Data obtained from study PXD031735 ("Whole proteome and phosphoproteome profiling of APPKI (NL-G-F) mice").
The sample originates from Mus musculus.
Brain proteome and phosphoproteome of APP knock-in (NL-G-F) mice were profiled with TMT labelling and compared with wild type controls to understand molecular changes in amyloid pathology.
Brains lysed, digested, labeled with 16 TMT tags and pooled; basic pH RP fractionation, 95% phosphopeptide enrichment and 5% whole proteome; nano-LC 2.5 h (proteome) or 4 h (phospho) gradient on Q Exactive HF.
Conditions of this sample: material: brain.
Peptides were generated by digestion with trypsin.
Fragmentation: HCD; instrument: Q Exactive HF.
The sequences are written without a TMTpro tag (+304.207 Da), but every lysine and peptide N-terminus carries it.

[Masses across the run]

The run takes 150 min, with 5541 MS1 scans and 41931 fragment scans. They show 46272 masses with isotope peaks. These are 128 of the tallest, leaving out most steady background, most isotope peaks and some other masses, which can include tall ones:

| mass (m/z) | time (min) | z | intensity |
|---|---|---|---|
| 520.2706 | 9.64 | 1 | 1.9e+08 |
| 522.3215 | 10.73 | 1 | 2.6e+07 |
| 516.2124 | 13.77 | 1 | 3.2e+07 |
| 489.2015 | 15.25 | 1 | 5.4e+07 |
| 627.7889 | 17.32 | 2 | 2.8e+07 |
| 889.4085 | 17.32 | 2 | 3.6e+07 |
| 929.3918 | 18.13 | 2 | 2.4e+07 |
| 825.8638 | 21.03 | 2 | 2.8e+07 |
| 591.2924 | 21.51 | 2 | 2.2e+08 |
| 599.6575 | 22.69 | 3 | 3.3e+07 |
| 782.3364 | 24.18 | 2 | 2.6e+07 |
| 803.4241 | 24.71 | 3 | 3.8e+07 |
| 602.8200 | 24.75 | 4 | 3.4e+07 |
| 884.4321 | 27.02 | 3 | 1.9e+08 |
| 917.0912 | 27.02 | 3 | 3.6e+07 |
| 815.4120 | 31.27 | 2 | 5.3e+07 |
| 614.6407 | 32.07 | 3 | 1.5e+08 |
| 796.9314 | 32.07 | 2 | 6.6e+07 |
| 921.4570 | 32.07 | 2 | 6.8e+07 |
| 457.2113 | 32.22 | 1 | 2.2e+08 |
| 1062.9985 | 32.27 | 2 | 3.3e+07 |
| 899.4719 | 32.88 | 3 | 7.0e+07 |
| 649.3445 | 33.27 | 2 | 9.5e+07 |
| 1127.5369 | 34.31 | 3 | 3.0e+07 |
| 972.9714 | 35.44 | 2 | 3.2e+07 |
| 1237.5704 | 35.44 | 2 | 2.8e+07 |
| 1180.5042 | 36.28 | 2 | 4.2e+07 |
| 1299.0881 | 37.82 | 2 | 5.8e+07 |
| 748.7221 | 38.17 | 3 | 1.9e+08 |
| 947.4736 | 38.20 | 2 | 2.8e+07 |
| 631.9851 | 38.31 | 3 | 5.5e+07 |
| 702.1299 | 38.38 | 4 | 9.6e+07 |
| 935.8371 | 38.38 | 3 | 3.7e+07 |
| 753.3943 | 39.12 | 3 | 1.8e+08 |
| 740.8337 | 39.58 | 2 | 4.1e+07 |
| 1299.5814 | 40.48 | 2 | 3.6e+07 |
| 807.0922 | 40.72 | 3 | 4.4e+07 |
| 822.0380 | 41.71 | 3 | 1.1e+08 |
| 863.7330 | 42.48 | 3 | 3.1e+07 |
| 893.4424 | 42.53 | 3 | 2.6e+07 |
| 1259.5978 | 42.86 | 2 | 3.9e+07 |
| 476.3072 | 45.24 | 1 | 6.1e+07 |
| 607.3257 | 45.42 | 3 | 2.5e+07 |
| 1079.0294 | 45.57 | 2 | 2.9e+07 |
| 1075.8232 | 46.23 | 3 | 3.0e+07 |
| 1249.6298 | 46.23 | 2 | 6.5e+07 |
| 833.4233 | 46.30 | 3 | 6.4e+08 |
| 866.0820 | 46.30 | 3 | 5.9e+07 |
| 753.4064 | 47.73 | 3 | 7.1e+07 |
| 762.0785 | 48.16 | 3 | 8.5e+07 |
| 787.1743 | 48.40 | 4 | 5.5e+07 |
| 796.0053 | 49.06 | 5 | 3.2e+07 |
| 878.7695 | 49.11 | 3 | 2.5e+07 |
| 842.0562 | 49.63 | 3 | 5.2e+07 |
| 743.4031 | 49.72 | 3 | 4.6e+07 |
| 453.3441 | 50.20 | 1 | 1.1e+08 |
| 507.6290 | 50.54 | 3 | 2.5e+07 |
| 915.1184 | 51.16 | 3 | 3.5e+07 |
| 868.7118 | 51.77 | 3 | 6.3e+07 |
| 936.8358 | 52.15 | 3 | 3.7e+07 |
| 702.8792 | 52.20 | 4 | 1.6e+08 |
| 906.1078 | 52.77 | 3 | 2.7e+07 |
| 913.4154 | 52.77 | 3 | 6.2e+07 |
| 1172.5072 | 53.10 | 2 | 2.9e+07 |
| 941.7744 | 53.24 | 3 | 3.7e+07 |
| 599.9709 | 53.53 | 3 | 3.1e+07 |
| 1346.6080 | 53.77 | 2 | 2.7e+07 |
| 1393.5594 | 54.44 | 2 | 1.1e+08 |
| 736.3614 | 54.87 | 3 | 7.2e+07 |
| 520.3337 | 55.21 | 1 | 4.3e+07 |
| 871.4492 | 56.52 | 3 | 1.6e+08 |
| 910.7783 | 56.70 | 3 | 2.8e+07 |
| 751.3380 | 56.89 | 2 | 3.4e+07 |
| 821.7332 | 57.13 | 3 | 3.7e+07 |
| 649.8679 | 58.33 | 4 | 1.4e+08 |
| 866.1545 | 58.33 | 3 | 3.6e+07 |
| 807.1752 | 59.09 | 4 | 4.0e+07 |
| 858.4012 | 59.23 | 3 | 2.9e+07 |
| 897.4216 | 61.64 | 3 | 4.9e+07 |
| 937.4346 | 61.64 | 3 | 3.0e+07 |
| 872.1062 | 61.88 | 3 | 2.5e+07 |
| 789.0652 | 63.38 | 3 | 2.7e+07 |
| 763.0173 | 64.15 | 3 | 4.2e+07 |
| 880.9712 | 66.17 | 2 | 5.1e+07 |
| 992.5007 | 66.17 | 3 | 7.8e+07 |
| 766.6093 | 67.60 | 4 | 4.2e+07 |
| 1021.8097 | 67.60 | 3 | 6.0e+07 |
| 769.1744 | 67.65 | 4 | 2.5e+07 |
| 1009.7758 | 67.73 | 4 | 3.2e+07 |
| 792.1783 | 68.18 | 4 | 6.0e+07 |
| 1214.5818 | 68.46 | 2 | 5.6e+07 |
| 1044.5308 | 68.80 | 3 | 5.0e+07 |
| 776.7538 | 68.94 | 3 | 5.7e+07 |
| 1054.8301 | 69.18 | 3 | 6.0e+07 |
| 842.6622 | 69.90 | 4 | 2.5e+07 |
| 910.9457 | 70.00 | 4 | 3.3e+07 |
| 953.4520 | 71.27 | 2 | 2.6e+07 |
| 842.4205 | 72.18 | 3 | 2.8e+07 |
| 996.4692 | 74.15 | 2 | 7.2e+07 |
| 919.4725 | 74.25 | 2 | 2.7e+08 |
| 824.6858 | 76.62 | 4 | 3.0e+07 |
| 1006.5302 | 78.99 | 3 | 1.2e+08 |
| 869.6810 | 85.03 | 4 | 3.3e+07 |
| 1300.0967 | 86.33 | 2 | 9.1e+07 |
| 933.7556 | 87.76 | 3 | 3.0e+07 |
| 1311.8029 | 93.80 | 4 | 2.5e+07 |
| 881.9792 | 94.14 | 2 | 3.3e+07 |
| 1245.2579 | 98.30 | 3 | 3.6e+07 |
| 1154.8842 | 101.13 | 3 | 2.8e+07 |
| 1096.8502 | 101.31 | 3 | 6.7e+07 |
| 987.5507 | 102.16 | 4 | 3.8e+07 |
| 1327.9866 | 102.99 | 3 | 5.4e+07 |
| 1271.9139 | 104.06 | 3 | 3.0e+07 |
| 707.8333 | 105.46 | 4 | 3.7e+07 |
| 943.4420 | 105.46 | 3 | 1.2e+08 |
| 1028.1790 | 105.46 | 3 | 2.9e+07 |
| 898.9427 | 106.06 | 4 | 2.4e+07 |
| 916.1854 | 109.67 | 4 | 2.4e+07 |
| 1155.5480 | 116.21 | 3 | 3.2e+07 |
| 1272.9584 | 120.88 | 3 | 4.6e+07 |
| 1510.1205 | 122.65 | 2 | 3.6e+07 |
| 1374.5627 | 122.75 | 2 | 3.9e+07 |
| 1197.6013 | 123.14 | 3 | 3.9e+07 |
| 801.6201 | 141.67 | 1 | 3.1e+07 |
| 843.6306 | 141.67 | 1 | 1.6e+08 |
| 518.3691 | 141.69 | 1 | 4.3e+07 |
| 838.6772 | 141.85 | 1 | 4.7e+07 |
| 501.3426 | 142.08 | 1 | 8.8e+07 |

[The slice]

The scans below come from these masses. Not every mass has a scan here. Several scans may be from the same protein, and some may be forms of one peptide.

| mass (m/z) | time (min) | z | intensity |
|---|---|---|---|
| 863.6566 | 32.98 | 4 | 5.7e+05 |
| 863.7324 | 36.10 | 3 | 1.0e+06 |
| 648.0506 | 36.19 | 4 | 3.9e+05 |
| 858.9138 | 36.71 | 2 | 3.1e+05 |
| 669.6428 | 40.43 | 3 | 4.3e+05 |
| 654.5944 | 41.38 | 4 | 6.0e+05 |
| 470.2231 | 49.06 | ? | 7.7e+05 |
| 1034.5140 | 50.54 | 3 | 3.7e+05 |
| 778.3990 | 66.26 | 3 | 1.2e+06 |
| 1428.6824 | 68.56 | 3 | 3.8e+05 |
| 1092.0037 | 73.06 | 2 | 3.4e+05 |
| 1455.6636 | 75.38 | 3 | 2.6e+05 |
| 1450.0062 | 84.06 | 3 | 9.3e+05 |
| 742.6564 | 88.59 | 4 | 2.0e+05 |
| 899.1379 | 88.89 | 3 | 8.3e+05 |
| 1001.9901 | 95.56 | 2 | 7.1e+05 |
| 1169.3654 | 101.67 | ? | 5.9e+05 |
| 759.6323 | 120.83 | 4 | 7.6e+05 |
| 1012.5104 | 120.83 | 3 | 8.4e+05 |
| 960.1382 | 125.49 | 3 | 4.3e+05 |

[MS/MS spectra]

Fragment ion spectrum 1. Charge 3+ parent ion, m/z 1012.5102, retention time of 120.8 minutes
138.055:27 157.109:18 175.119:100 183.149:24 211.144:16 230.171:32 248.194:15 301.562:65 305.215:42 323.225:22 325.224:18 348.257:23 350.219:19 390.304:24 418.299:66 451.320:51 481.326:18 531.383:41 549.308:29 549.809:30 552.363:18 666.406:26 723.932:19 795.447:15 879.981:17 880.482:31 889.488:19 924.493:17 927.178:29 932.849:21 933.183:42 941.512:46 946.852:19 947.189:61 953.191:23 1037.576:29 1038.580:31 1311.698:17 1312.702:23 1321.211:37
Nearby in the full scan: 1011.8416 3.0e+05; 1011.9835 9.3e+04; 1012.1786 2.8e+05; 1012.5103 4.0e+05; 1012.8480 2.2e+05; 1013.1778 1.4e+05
Possible sequences:
  LISQRS[+79.9663]S[+79.9663]LETLEDIEENAPLRR with an M+2 precursor (prob. 0.10)
  LIS[+79.9663]QRS[+79.9663]SLETLEDIEENAPLRR with an M+2 precursor (prob. 0.10)
  LISQRS[+79.9663]SLET[+79.9663]LEDIEENAPLRR with an M+2 precursor (prob. 0.10)
  LIS[+79.9663]QRSS[+79.9663]LETLEDIEENAPLRR with an M+2 precursor (prob. 0.10)
Localization is not certain.
Protein: CDK5 and ABL1 enzyme substrate 1 (Cables1, Q9ESJ1), if the peptide is right
Fragment matches for the first candidate: 157.109 (y1-18), 175.119 (y1), 305.215 (tag ion), 390.304 (a1), 418.299 (b1), 531.383 (b2), 549.308 (y9^2), 549.809 (y9^2 M+1)

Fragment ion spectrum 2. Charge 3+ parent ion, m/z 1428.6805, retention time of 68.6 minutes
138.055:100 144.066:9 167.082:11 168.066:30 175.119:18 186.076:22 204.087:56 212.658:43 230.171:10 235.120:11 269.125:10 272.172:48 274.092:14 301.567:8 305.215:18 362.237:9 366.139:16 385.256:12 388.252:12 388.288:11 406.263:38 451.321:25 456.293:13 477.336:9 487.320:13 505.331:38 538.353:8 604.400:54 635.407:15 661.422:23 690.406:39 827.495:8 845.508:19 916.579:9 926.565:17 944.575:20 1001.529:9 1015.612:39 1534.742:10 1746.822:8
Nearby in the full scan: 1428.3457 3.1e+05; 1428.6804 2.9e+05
Possible sequences:
  TVVGPSVAPGNTAPS[+79.9663]PSSPTSPTPDGTASSEM[+15.9949]NNPHAIPR with an M+1 precursor (prob. 0.15)
  TVVGPSVAPGNTAPSPSSPTS[+79.9663]PTPDGTASSEM[+15.9949]NNPHAIPR with an M+1 precursor (prob. 0.15)
  TVVGPSVAPGNTAPSPSS[+79.9663]PTSPTPDGTASSEM[+15.9949]NNPHAIPR with an M+1 precursor (prob. 0.15)
  TVVGPSVAPGNTAPSPSSPTSPT[+79.9663]PDGTASSEM[+15.9949]NNPHAIPR with an M+1 precursor (prob. 0.10)
Localization is not certain.
Protein: Protein numb homolog (Numb, Q9QZS3), if the peptide is right
Fragment matches for the first candidate: 175.119 (y1), 235.120 (int(PH)), 269.125 (int(PGN)), 272.172 (y2), 305.215 (tag ion), 385.256 (y3), 406.263 (b1), 456.293 (y4), 477.336 (a2), 487.320 (b2-18), 505.331 (b2), 604.400 (b3), 661.422 (b4), 690.406 (y6), 827.495 (b6-18), 845.508 (b6), 916.579 (a7), 926.565 (b7-18), 944.575 (b7), 1001.529 (y9-64), 1015.612 (b8)

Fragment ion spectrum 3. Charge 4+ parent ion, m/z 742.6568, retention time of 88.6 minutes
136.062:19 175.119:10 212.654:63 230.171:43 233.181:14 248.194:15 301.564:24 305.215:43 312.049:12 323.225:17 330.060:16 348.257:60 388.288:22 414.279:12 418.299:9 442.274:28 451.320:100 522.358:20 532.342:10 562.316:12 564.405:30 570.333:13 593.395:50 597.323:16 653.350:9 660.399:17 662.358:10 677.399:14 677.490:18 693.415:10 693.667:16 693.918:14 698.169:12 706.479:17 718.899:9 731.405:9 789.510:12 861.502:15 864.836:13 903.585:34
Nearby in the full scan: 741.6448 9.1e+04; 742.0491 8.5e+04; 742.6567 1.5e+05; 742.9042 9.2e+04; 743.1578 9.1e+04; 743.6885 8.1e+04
Possible sequences:
  HQS[+79.9663]TRS[+79.9663]LDIKEPEILK with an M+1 precursor (prob. 0.35)
  HQST[+79.9663]RS[+79.9663]LDIKEPEILK with an M+1 precursor (prob. 0.25)
  HQS[+79.9663]T[+79.9663]RSLDIKEPEILK with an M+1 precursor (prob. 0.25)
Localization is not certain.
Protein: Testis-expressed protein 2 (Tex2, Q6ZPJ0)
Fragment matches for the first candidate: 305.215 (tag ion), 414.279 (a1), 442.274 (b1), 451.320 (y1), 564.405 (y2), 570.333 (b2), 677.490 (y3), 789.510 (y8^2), 903.585 (y5)

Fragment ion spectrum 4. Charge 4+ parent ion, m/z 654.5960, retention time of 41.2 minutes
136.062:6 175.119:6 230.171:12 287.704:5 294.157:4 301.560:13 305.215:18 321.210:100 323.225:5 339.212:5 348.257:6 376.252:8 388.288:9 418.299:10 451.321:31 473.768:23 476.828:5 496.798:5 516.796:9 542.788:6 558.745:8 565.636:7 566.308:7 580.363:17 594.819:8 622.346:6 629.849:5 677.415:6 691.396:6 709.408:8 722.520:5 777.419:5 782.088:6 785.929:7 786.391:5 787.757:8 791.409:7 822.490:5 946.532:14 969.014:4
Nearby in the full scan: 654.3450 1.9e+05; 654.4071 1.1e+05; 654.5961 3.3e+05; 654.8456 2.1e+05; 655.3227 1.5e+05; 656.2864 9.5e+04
Possible sequences:
  IRQEDGQGPRPSS[+79.9663]IEEK with an M+1 precursor (prob. 0.55)
  IRQEDGQGPRPS[+79.9663]SIEEK with an M+1 precursor (prob. 0.40)
Localization is not certain.
Protein: Caskin-1 (Caskin1, Q6P9K8)
Fragment matches for the first candidate: 287.704 (b2^2), 305.215 (tag ion), 418.299 (b1), 451.321 (y1), 473.768 (b5^2), 566.308 (b7^2), 580.363 (y2), 594.819 (b8^2), 629.849 (parent-98^4), 691.396 (y3-18), 709.408 (y3), 785.929 (y12-98^2), 822.490 (y4), 946.532 (b5), 969.014 (b15-98^2)

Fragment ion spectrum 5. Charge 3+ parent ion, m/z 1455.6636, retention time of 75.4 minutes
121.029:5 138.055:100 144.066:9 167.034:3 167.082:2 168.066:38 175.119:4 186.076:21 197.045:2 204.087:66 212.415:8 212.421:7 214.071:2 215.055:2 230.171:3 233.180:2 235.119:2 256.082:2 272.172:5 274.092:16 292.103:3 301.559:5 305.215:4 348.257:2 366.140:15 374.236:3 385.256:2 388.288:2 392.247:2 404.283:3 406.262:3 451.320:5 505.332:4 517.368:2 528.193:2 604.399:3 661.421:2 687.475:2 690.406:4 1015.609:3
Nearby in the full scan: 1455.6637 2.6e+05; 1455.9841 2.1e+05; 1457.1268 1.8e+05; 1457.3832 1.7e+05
Possible sequences: unknown

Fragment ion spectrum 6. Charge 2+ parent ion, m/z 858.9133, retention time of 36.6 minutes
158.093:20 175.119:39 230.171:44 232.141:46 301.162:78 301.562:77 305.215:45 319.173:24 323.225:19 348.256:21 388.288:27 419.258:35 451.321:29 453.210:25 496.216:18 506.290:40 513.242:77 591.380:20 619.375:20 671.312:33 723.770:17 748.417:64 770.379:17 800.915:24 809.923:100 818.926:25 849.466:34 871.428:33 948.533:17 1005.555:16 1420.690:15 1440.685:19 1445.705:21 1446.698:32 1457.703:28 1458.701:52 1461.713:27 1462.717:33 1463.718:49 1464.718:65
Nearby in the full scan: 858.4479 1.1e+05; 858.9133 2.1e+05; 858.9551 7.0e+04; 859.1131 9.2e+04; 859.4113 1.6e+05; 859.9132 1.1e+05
Possible sequences:
  NSLETVGTPDS[+79.9663]GR (prob. 0.95)
Protein: Isoform 4 of Synaptotagmin-7 (Syt7, Q9R0N7-4) (or a close relative)
Fragment matches: 158.093 (y1-17), 175.119 (y1), 232.141 (y2), 301.162 (y3-98), 305.215 (tag ion), 419.258 (b1), 506.290 (b2), 513.242 (y5-98), 591.380 (a3), 619.375 (b3), 671.312 (y7-98), 748.417 (b4), 770.379 (y8-98), 809.923 (parent-98^2), 849.466 (b5), 871.428 (y9-98), 948.533 (b6), 1005.555 (b7)

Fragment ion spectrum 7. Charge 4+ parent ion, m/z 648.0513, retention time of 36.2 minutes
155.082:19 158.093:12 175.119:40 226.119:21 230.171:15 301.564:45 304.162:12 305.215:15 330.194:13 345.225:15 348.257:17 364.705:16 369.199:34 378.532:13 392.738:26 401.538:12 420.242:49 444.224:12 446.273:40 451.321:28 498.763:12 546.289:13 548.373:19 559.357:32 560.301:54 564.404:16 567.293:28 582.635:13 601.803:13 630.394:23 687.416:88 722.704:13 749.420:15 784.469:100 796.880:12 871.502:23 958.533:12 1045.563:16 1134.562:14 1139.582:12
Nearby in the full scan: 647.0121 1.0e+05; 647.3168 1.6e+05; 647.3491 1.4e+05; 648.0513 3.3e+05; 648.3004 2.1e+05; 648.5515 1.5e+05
Possible sequences:
  DAS[+79.9663]PGRGSHS[+79.9663]QSSSPGALTLGR (prob. 0.45)
  DAS[+79.9663]PGRGS[+79.9663]HSQSSSPGALTLGR (prob. 0.45)
Localization is not certain.
Protein: Synapsin-1 (Syn1, O88935)
Fragment matches for the first candidate: 155.082 (int(PG)), 158.093 (y1-17), 175.119 (y1), 226.119 (int(PGA)), 305.215 (tag ion), 345.225 (y3), 392.738 (y8^2), 420.242 (b1), 446.273 (y4), 559.357 (y5), 560.301 (b3-98), 630.394 (y6), 687.416 (y7), 784.469 (y8), 871.502 (y9), 958.533 (y10), 1045.563 (y11)

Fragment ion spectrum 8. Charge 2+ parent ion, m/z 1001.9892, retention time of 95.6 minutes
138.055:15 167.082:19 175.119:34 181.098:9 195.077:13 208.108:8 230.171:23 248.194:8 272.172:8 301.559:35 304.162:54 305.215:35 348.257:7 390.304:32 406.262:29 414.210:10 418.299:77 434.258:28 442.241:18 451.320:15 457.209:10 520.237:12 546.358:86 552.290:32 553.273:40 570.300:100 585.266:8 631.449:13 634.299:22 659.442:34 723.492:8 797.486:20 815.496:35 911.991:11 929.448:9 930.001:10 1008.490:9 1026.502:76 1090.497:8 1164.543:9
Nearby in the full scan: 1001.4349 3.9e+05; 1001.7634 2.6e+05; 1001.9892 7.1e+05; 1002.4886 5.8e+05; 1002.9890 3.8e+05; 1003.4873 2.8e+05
Possible sequences:
  LQISS[+79.9663]PPFDQPM[+15.9949]SR (prob. 0.60)
  LQIS[+79.9663]SPPFDQPM[+15.9949]SR (prob. 0.30)
Localization is not certain.
Protein: Cyclin-dependent kinase 17 (Cdk17, Q8K0D0)
Fragment matches for the first candidate: 175.119 (y1), 305.215 (tag ion), 390.304 (a1), 418.299 (b1), 442.241 (y4-64), 457.209 (int(PPFD)), 546.358 (b2), 570.300 (y5-64), 585.266 (int(PPFDQ)), 631.449 (a3), 634.299 (y5), 659.442 (b3), 815.496 (b5-98), 929.448 (y8-64), 1026.502 (y9-64), 1090.497 (y9)

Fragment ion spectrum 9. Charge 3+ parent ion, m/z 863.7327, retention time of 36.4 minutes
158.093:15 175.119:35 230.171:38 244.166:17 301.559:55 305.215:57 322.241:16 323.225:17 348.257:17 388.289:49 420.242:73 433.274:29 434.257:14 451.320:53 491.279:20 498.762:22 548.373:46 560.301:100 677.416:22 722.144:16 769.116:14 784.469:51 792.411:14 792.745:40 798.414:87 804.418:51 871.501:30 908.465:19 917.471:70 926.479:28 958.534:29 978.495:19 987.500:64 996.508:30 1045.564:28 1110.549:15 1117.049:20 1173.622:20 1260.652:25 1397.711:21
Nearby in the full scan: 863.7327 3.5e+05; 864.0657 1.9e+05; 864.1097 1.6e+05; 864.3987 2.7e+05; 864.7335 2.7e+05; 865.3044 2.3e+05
Possible sequences:
  DAS[+79.9663]PGRGS[+79.9663]HSQSSSPGALTLGR (prob. 0.95)
Protein: Synapsin-1 (Syn1, O88935)
Fragment matches: 158.093 (y1-17), 175.119 (y1), 305.215 (tag ion), 420.242 (b1), 491.279 (b2), 560.301 (b3-98), 784.469 (y8), 871.501 (y9), 917.471 (y19-98^2), 958.534 (y10), 1045.564 (y11), 1173.622 (y12), 1260.652 (y13), 1397.711 (y14)

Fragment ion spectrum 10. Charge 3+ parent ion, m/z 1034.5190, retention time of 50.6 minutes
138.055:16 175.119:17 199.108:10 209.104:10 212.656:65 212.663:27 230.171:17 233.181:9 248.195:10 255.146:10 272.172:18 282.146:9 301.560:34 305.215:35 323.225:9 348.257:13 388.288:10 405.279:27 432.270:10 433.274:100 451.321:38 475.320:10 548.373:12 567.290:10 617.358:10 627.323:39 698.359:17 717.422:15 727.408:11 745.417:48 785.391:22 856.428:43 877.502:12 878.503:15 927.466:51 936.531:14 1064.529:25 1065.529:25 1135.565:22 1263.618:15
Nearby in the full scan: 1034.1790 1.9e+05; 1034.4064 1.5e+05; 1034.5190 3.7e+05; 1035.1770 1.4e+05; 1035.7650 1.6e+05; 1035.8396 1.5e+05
Possible sequences:
  QPSQPTTS[+79.9663]QSLGQLQAHAASAPGSNPR with an M+1 precursor (prob. 0.25)
  QPSQPTT[+79.9663]SQSLGQLQAHAASAPGSNPR with an M+1 precursor (prob. 0.25)
  QPSQPT[+79.9663]TSQSLGQLQAHAASAPGSNPR with an M+1 precursor (prob. 0.20)
  QPSQPTTSQS[+79.9663]LGQLQAHAASAPGSNPR with an M+1 precursor (prob. 0.15)
Localization is not certain.
Protein: Isoform 4 of Synaptotagmin-7 (Syt7, Q9R0N7-4) (or a close relative)
Fragment matches for the first candidate: 175.119 (y1), 199.108 (int(PT)), 209.104 (int(AH)), 255.146 (y2-17), 272.172 (y2), 305.215 (tag ion), 405.279 (a1), 433.274 (b1), 617.358 (b3), 627.323 (y6), 698.359 (y7), 717.422 (a4), 727.408 (b4-18), 745.417 (b4), 785.391 (y8), 856.428 (y9), 927.466 (y10), 1064.529 (y11), 1065.529 (y11 M+1), 1135.565 (y12), 1263.618 (y13)

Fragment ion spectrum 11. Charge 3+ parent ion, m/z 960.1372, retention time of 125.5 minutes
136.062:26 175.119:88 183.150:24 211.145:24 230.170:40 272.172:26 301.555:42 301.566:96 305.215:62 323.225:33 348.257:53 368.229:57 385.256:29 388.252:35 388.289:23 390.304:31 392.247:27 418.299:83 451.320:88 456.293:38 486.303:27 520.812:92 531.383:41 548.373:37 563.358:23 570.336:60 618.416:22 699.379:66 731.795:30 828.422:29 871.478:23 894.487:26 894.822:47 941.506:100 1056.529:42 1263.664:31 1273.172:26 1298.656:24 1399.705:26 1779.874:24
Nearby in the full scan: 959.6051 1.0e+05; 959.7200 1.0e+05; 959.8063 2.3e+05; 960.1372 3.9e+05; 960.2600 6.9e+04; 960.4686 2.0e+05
Possible sequences:
  LISQRS[+79.9663]S[+79.9663]LETLEDIEENAPLR with an M+1 precursor (prob. 0.85)
  LISQRS[+79.9663]SLET[+79.9663]LEDIEENAPLR with an M+1 precursor (prob. 0.05)
Localization is not certain.
Protein: CDK5 and ABL1 enzyme substrate 1 (Cables1, Q9ESJ1)
Fragment matches for the first candidate: 175.119 (y1), 183.150 (int(PL-28)), 211.145 (int(PL)), 305.215 (tag ion), 368.229 (y3-17), 385.256 (y3), 390.304 (a1), 418.299 (b1), 456.293 (y4), 486.303 (b6-98^2), 531.383 (b2), 570.336 (y5), 618.416 (b3), 699.379 (y6), 828.422 (y7), 941.506 (y8), 1056.529 (y9), 1298.656 (y11), 1399.705 (y12)

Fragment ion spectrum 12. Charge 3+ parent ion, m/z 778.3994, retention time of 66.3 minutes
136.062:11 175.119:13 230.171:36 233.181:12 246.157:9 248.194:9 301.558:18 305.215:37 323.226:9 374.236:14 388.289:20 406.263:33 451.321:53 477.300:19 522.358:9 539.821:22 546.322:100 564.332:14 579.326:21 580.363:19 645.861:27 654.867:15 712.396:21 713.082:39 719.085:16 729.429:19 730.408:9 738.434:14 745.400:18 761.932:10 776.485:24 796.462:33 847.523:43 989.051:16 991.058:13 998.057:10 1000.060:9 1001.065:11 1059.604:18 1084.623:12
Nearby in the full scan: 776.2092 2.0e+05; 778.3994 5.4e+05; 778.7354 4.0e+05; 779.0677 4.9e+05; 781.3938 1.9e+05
Possible sequences:
  TAS[+79.9663]PS[+79.9663]PLRPDAPVEK (prob. 0.99)
Protein: Chromodomain-helicase-DNA-binding protein 8 (Chd8, Q09XV5)
Fragment matches: 305.215 (tag ion), 406.263 (b1), 451.321 (y1), 477.300 (b2), 546.322 (b3-98), 579.326 (int(PLRPD)), 580.363 (y2), 776.485 (y4), 796.462 (y12-98^2), 847.523 (y5), 1059.604 (y7)

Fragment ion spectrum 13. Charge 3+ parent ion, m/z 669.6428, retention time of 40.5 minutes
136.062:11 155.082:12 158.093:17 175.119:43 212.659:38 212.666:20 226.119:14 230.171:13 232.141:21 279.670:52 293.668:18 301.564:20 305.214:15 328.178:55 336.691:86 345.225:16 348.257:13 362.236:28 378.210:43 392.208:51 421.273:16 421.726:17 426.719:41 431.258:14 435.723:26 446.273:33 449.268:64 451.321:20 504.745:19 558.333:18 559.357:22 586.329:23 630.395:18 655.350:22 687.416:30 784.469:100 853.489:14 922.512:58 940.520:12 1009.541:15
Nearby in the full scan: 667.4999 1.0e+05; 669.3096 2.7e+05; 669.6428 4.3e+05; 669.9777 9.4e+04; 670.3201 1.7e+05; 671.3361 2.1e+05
Possible sequences:
  GSHS[+79.9663]QSSS[+79.9663]PGALTLGR with an M+1 precursor (prob. 0.95)
Protein: Synapsin-1 (Syn1, O88935)
Fragment matches: 155.082 (int(PG)), 158.093 (y1-17), 175.119 (y1), 226.119 (int(PGA)), 232.141 (y2), 293.668 (b3^2), 305.214 (tag ion), 328.178 (b4-98^2), 345.225 (y3), 362.236 (b1), 392.208 (b5-98^2), 421.273 (a2), 431.258 (b2-18), 435.723 (b6-98^2), 446.273 (y4), 449.268 (b2), 558.333 (a3), 559.357 (y5), 586.329 (b3), 630.395 (y6), 655.350 (b4-98), 687.416 (y7), 784.469 (y8), 853.489 (y9-98), 940.520 (y10-98)

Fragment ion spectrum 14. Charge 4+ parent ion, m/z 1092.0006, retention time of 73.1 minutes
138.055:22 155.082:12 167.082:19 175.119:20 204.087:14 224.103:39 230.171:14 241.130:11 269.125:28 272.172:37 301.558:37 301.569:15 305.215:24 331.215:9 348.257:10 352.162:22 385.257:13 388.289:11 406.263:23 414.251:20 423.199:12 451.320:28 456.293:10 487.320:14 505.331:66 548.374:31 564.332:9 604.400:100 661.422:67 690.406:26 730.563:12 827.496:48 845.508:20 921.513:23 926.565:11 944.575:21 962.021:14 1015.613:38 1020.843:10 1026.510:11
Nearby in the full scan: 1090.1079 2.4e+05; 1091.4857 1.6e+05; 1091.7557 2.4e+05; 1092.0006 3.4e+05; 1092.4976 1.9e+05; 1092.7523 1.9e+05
Possible sequences: unknown

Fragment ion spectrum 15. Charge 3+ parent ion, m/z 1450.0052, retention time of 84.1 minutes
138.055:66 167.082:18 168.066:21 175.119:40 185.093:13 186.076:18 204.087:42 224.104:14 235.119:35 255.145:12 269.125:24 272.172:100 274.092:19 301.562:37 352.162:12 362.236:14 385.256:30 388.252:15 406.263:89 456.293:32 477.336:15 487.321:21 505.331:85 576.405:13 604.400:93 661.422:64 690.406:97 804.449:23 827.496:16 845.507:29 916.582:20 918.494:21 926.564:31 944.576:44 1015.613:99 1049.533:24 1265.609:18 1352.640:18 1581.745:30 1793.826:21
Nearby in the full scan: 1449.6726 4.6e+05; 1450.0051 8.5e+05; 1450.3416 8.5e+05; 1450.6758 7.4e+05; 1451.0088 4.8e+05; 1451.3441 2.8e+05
Possible sequences:
  TVVGPSVAPGNTAPS[+79.9663]PSSPTSPT[+79.9663]PDGTASSEMNNPHAIPR with an M+1 precursor (prob. 0.10)
  TVVGPSVAPGNTAPS[+79.9663]PSSPTS[+79.9663]PTPDGTASSEMNNPHAIPR with an M+1 precursor (prob. 0.10)
  TVVGPSVAPGNTAPSPSS[+79.9663]PTSPT[+79.9663]PDGTASSEMNNPHAIPR with an M+1 precursor (prob. 0.10)
  TVVGPSVAPGNTAPS[+79.9663]PSS[+79.9663]PTSPTPDGTASSEMNNPHAIPR with an M+1 precursor (prob. 0.10)
Localization is not certain.
Protein: Protein numb homolog (Numb, Q9QZS3), if the peptide is right
Fragment matches for the first candidate: 167.082 (int(PS-18)), 175.119 (y1), 185.093 (int(PS)), 235.119 (int(PH)), 255.145 (y2-17), 269.125 (int(PGN)), 272.172 (y2), 385.256 (y3), 406.263 (b1), 456.293 (y4), 477.336 (a2), 487.321 (b2-18), 505.331 (b2), 576.405 (a3), 604.400 (b3), 661.422 (b4), 690.406 (y6), 804.449 (y7), 827.496 (b6-18), 845.507 (b6), 916.582 (a7), 918.494 (y8), 926.564 (b7-18), 944.576 (b7), 1015.613 (b8), 1049.533 (y9), 1265.609 (y11), 1352.640 (y12), 1581.745 (y15), 1793.826 (y17)

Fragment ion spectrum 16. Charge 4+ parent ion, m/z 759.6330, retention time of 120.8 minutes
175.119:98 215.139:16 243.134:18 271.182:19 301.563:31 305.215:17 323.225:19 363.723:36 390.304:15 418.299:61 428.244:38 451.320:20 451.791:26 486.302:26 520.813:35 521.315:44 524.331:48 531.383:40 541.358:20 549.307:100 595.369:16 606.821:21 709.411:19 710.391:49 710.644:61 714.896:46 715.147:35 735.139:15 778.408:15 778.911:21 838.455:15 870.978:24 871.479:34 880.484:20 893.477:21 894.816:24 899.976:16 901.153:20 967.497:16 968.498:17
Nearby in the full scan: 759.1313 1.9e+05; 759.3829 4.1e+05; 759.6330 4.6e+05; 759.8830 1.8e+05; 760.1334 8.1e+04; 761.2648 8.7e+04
Possible sequences:
  LISQRS[+79.9663]S[+79.9663]LETLEDIEENAPLRR with an M+2 precursor (prob. 0.85)
  LISQRS[+79.9663]SLET[+79.9663]LEDIEENAPLRR with an M+2 precursor (prob. 0.05)
Localization is not certain.
Protein: CDK5 and ABL1 enzyme substrate 1 (Cables1, Q9ESJ1)
Fragment matches for the first candidate: 175.119 (y1), 215.139 (int(TL)), 243.134 (int(LE)), 271.182 (y4^2), 305.215 (tag ion), 363.723 (y6^2), 390.304 (a1), 418.299 (b1), 428.244 (y7^2), 451.791 (b5^2), 486.302 (b6-98^2), 524.331 (y4-17), 531.383 (b2), 541.358 (y4), 549.307 (y9^2), 595.369 (y5-17), 606.821 (y10^2), 709.411 (y6-17), 778.408 (y13^2), 778.911 (y13^2 M+1), 838.455 (y7-17), 967.497 (y8-17), 968.498 (y8-17 M+1)

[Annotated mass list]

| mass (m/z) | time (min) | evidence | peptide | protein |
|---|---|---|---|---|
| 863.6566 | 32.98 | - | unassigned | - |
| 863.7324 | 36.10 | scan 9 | DAS[+79.9663]PGRGS[+79.9663]HSQSSSPGALTLGR | Syn1 |
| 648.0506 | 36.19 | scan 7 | DAS[+79.9663]PGRGSHS[+79.9663]QSSSPGALTLGR (site uncertain) | Syn1 |
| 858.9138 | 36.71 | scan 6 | NSLETVGTPDS[+79.9663]GR | Syt7 (or a close relative) |
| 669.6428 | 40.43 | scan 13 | GSHS[+79.9663]QSSS[+79.9663]PGALTLGR with an M+1 precursor | Syn1 |
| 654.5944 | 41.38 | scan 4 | IRQEDGQGPRPSS[+79.9663]IEEK with an M+1 precursor (site uncertain) | Caskin1 |
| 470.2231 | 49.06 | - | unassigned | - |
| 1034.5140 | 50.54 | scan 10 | QPSQPTTS[+79.9663]QSLGQLQAHAASAPGSNPR with an M+1 precursor (site uncertain) | Syt7 (or a close relative) |
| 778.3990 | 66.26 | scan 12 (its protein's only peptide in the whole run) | TAS[+79.9663]PS[+79.9663]PLRPDAPVEK | Chd8 (rests on one peptide) |
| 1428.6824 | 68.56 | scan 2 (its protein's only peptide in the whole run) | TVVGPSVAPGNTAPS[+79.9663]PSSPTSPTPDGTASSEM[+15.9949]NNPHAIPR with an M+1 precursor (only a guess) | Numb, if the peptide is right (rests on one peptide) |
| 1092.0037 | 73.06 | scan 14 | unassigned | - |
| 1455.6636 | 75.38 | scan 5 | unassigned | - |
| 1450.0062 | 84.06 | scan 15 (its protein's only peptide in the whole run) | TVVGPSVAPGNTAPS[+79.9663]PSSPTSPT[+79.9663]PDGTASSEMNNPHAIPR with an M+1 precursor (only a guess) | Numb, if the peptide is right (rests on one peptide) |
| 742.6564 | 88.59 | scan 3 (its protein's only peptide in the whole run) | HQS[+79.9663]TRS[+79.9663]LDIKEPEILK with an M+1 precursor (site uncertain) | Tex2 (rests on one peptide) |
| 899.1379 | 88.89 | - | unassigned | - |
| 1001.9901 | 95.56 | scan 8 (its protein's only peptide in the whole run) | LQISS[+79.9663]PPFDQPM[+15.9949]SR (site uncertain) | Cdk17 (rests on one peptide) |
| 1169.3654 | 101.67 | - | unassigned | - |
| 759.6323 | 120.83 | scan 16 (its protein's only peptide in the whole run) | LISQRS[+79.9663]S[+79.9663]LETLEDIEENAPLRR with an M+2 precursor (site uncertain) | Cables1 (rests on one peptide) |
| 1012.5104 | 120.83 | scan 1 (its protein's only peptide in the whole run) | LISQRS[+79.9663]S[+79.9663]LETLEDIEENAPLRR with an M+2 precursor (only a guess) | Cables1, if the peptide is right (rests on one peptide) |
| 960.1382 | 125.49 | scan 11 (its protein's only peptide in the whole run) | LISQRS[+79.9663]S[+79.9663]LETLEDIEENAPLR with an M+1 precursor (site uncertain) | Cables1 (rests on one peptide) |

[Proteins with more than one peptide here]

- Scans 6 and 10: 2 peptides of Isoform 4 of Synaptotagmin-7 (Syt7, Q9R0N7-4). These scans cover residues 51-63 and 120-146 of its 567 residues. Each could also come from a close relative.
- Scans 7, 9 and 13: 2 peptides of Synapsin-1 (Syn1, O88935). These scans cover residues 425-446 of its 706 residues.
- Scans 11 and 16: 2 peptides of CDK5 and ABL1 enzyme substrate 1 (Cables1, Q9ESJ1). These scans cover residues 246-267 of its 568 residues. Scan 1 may belong here too.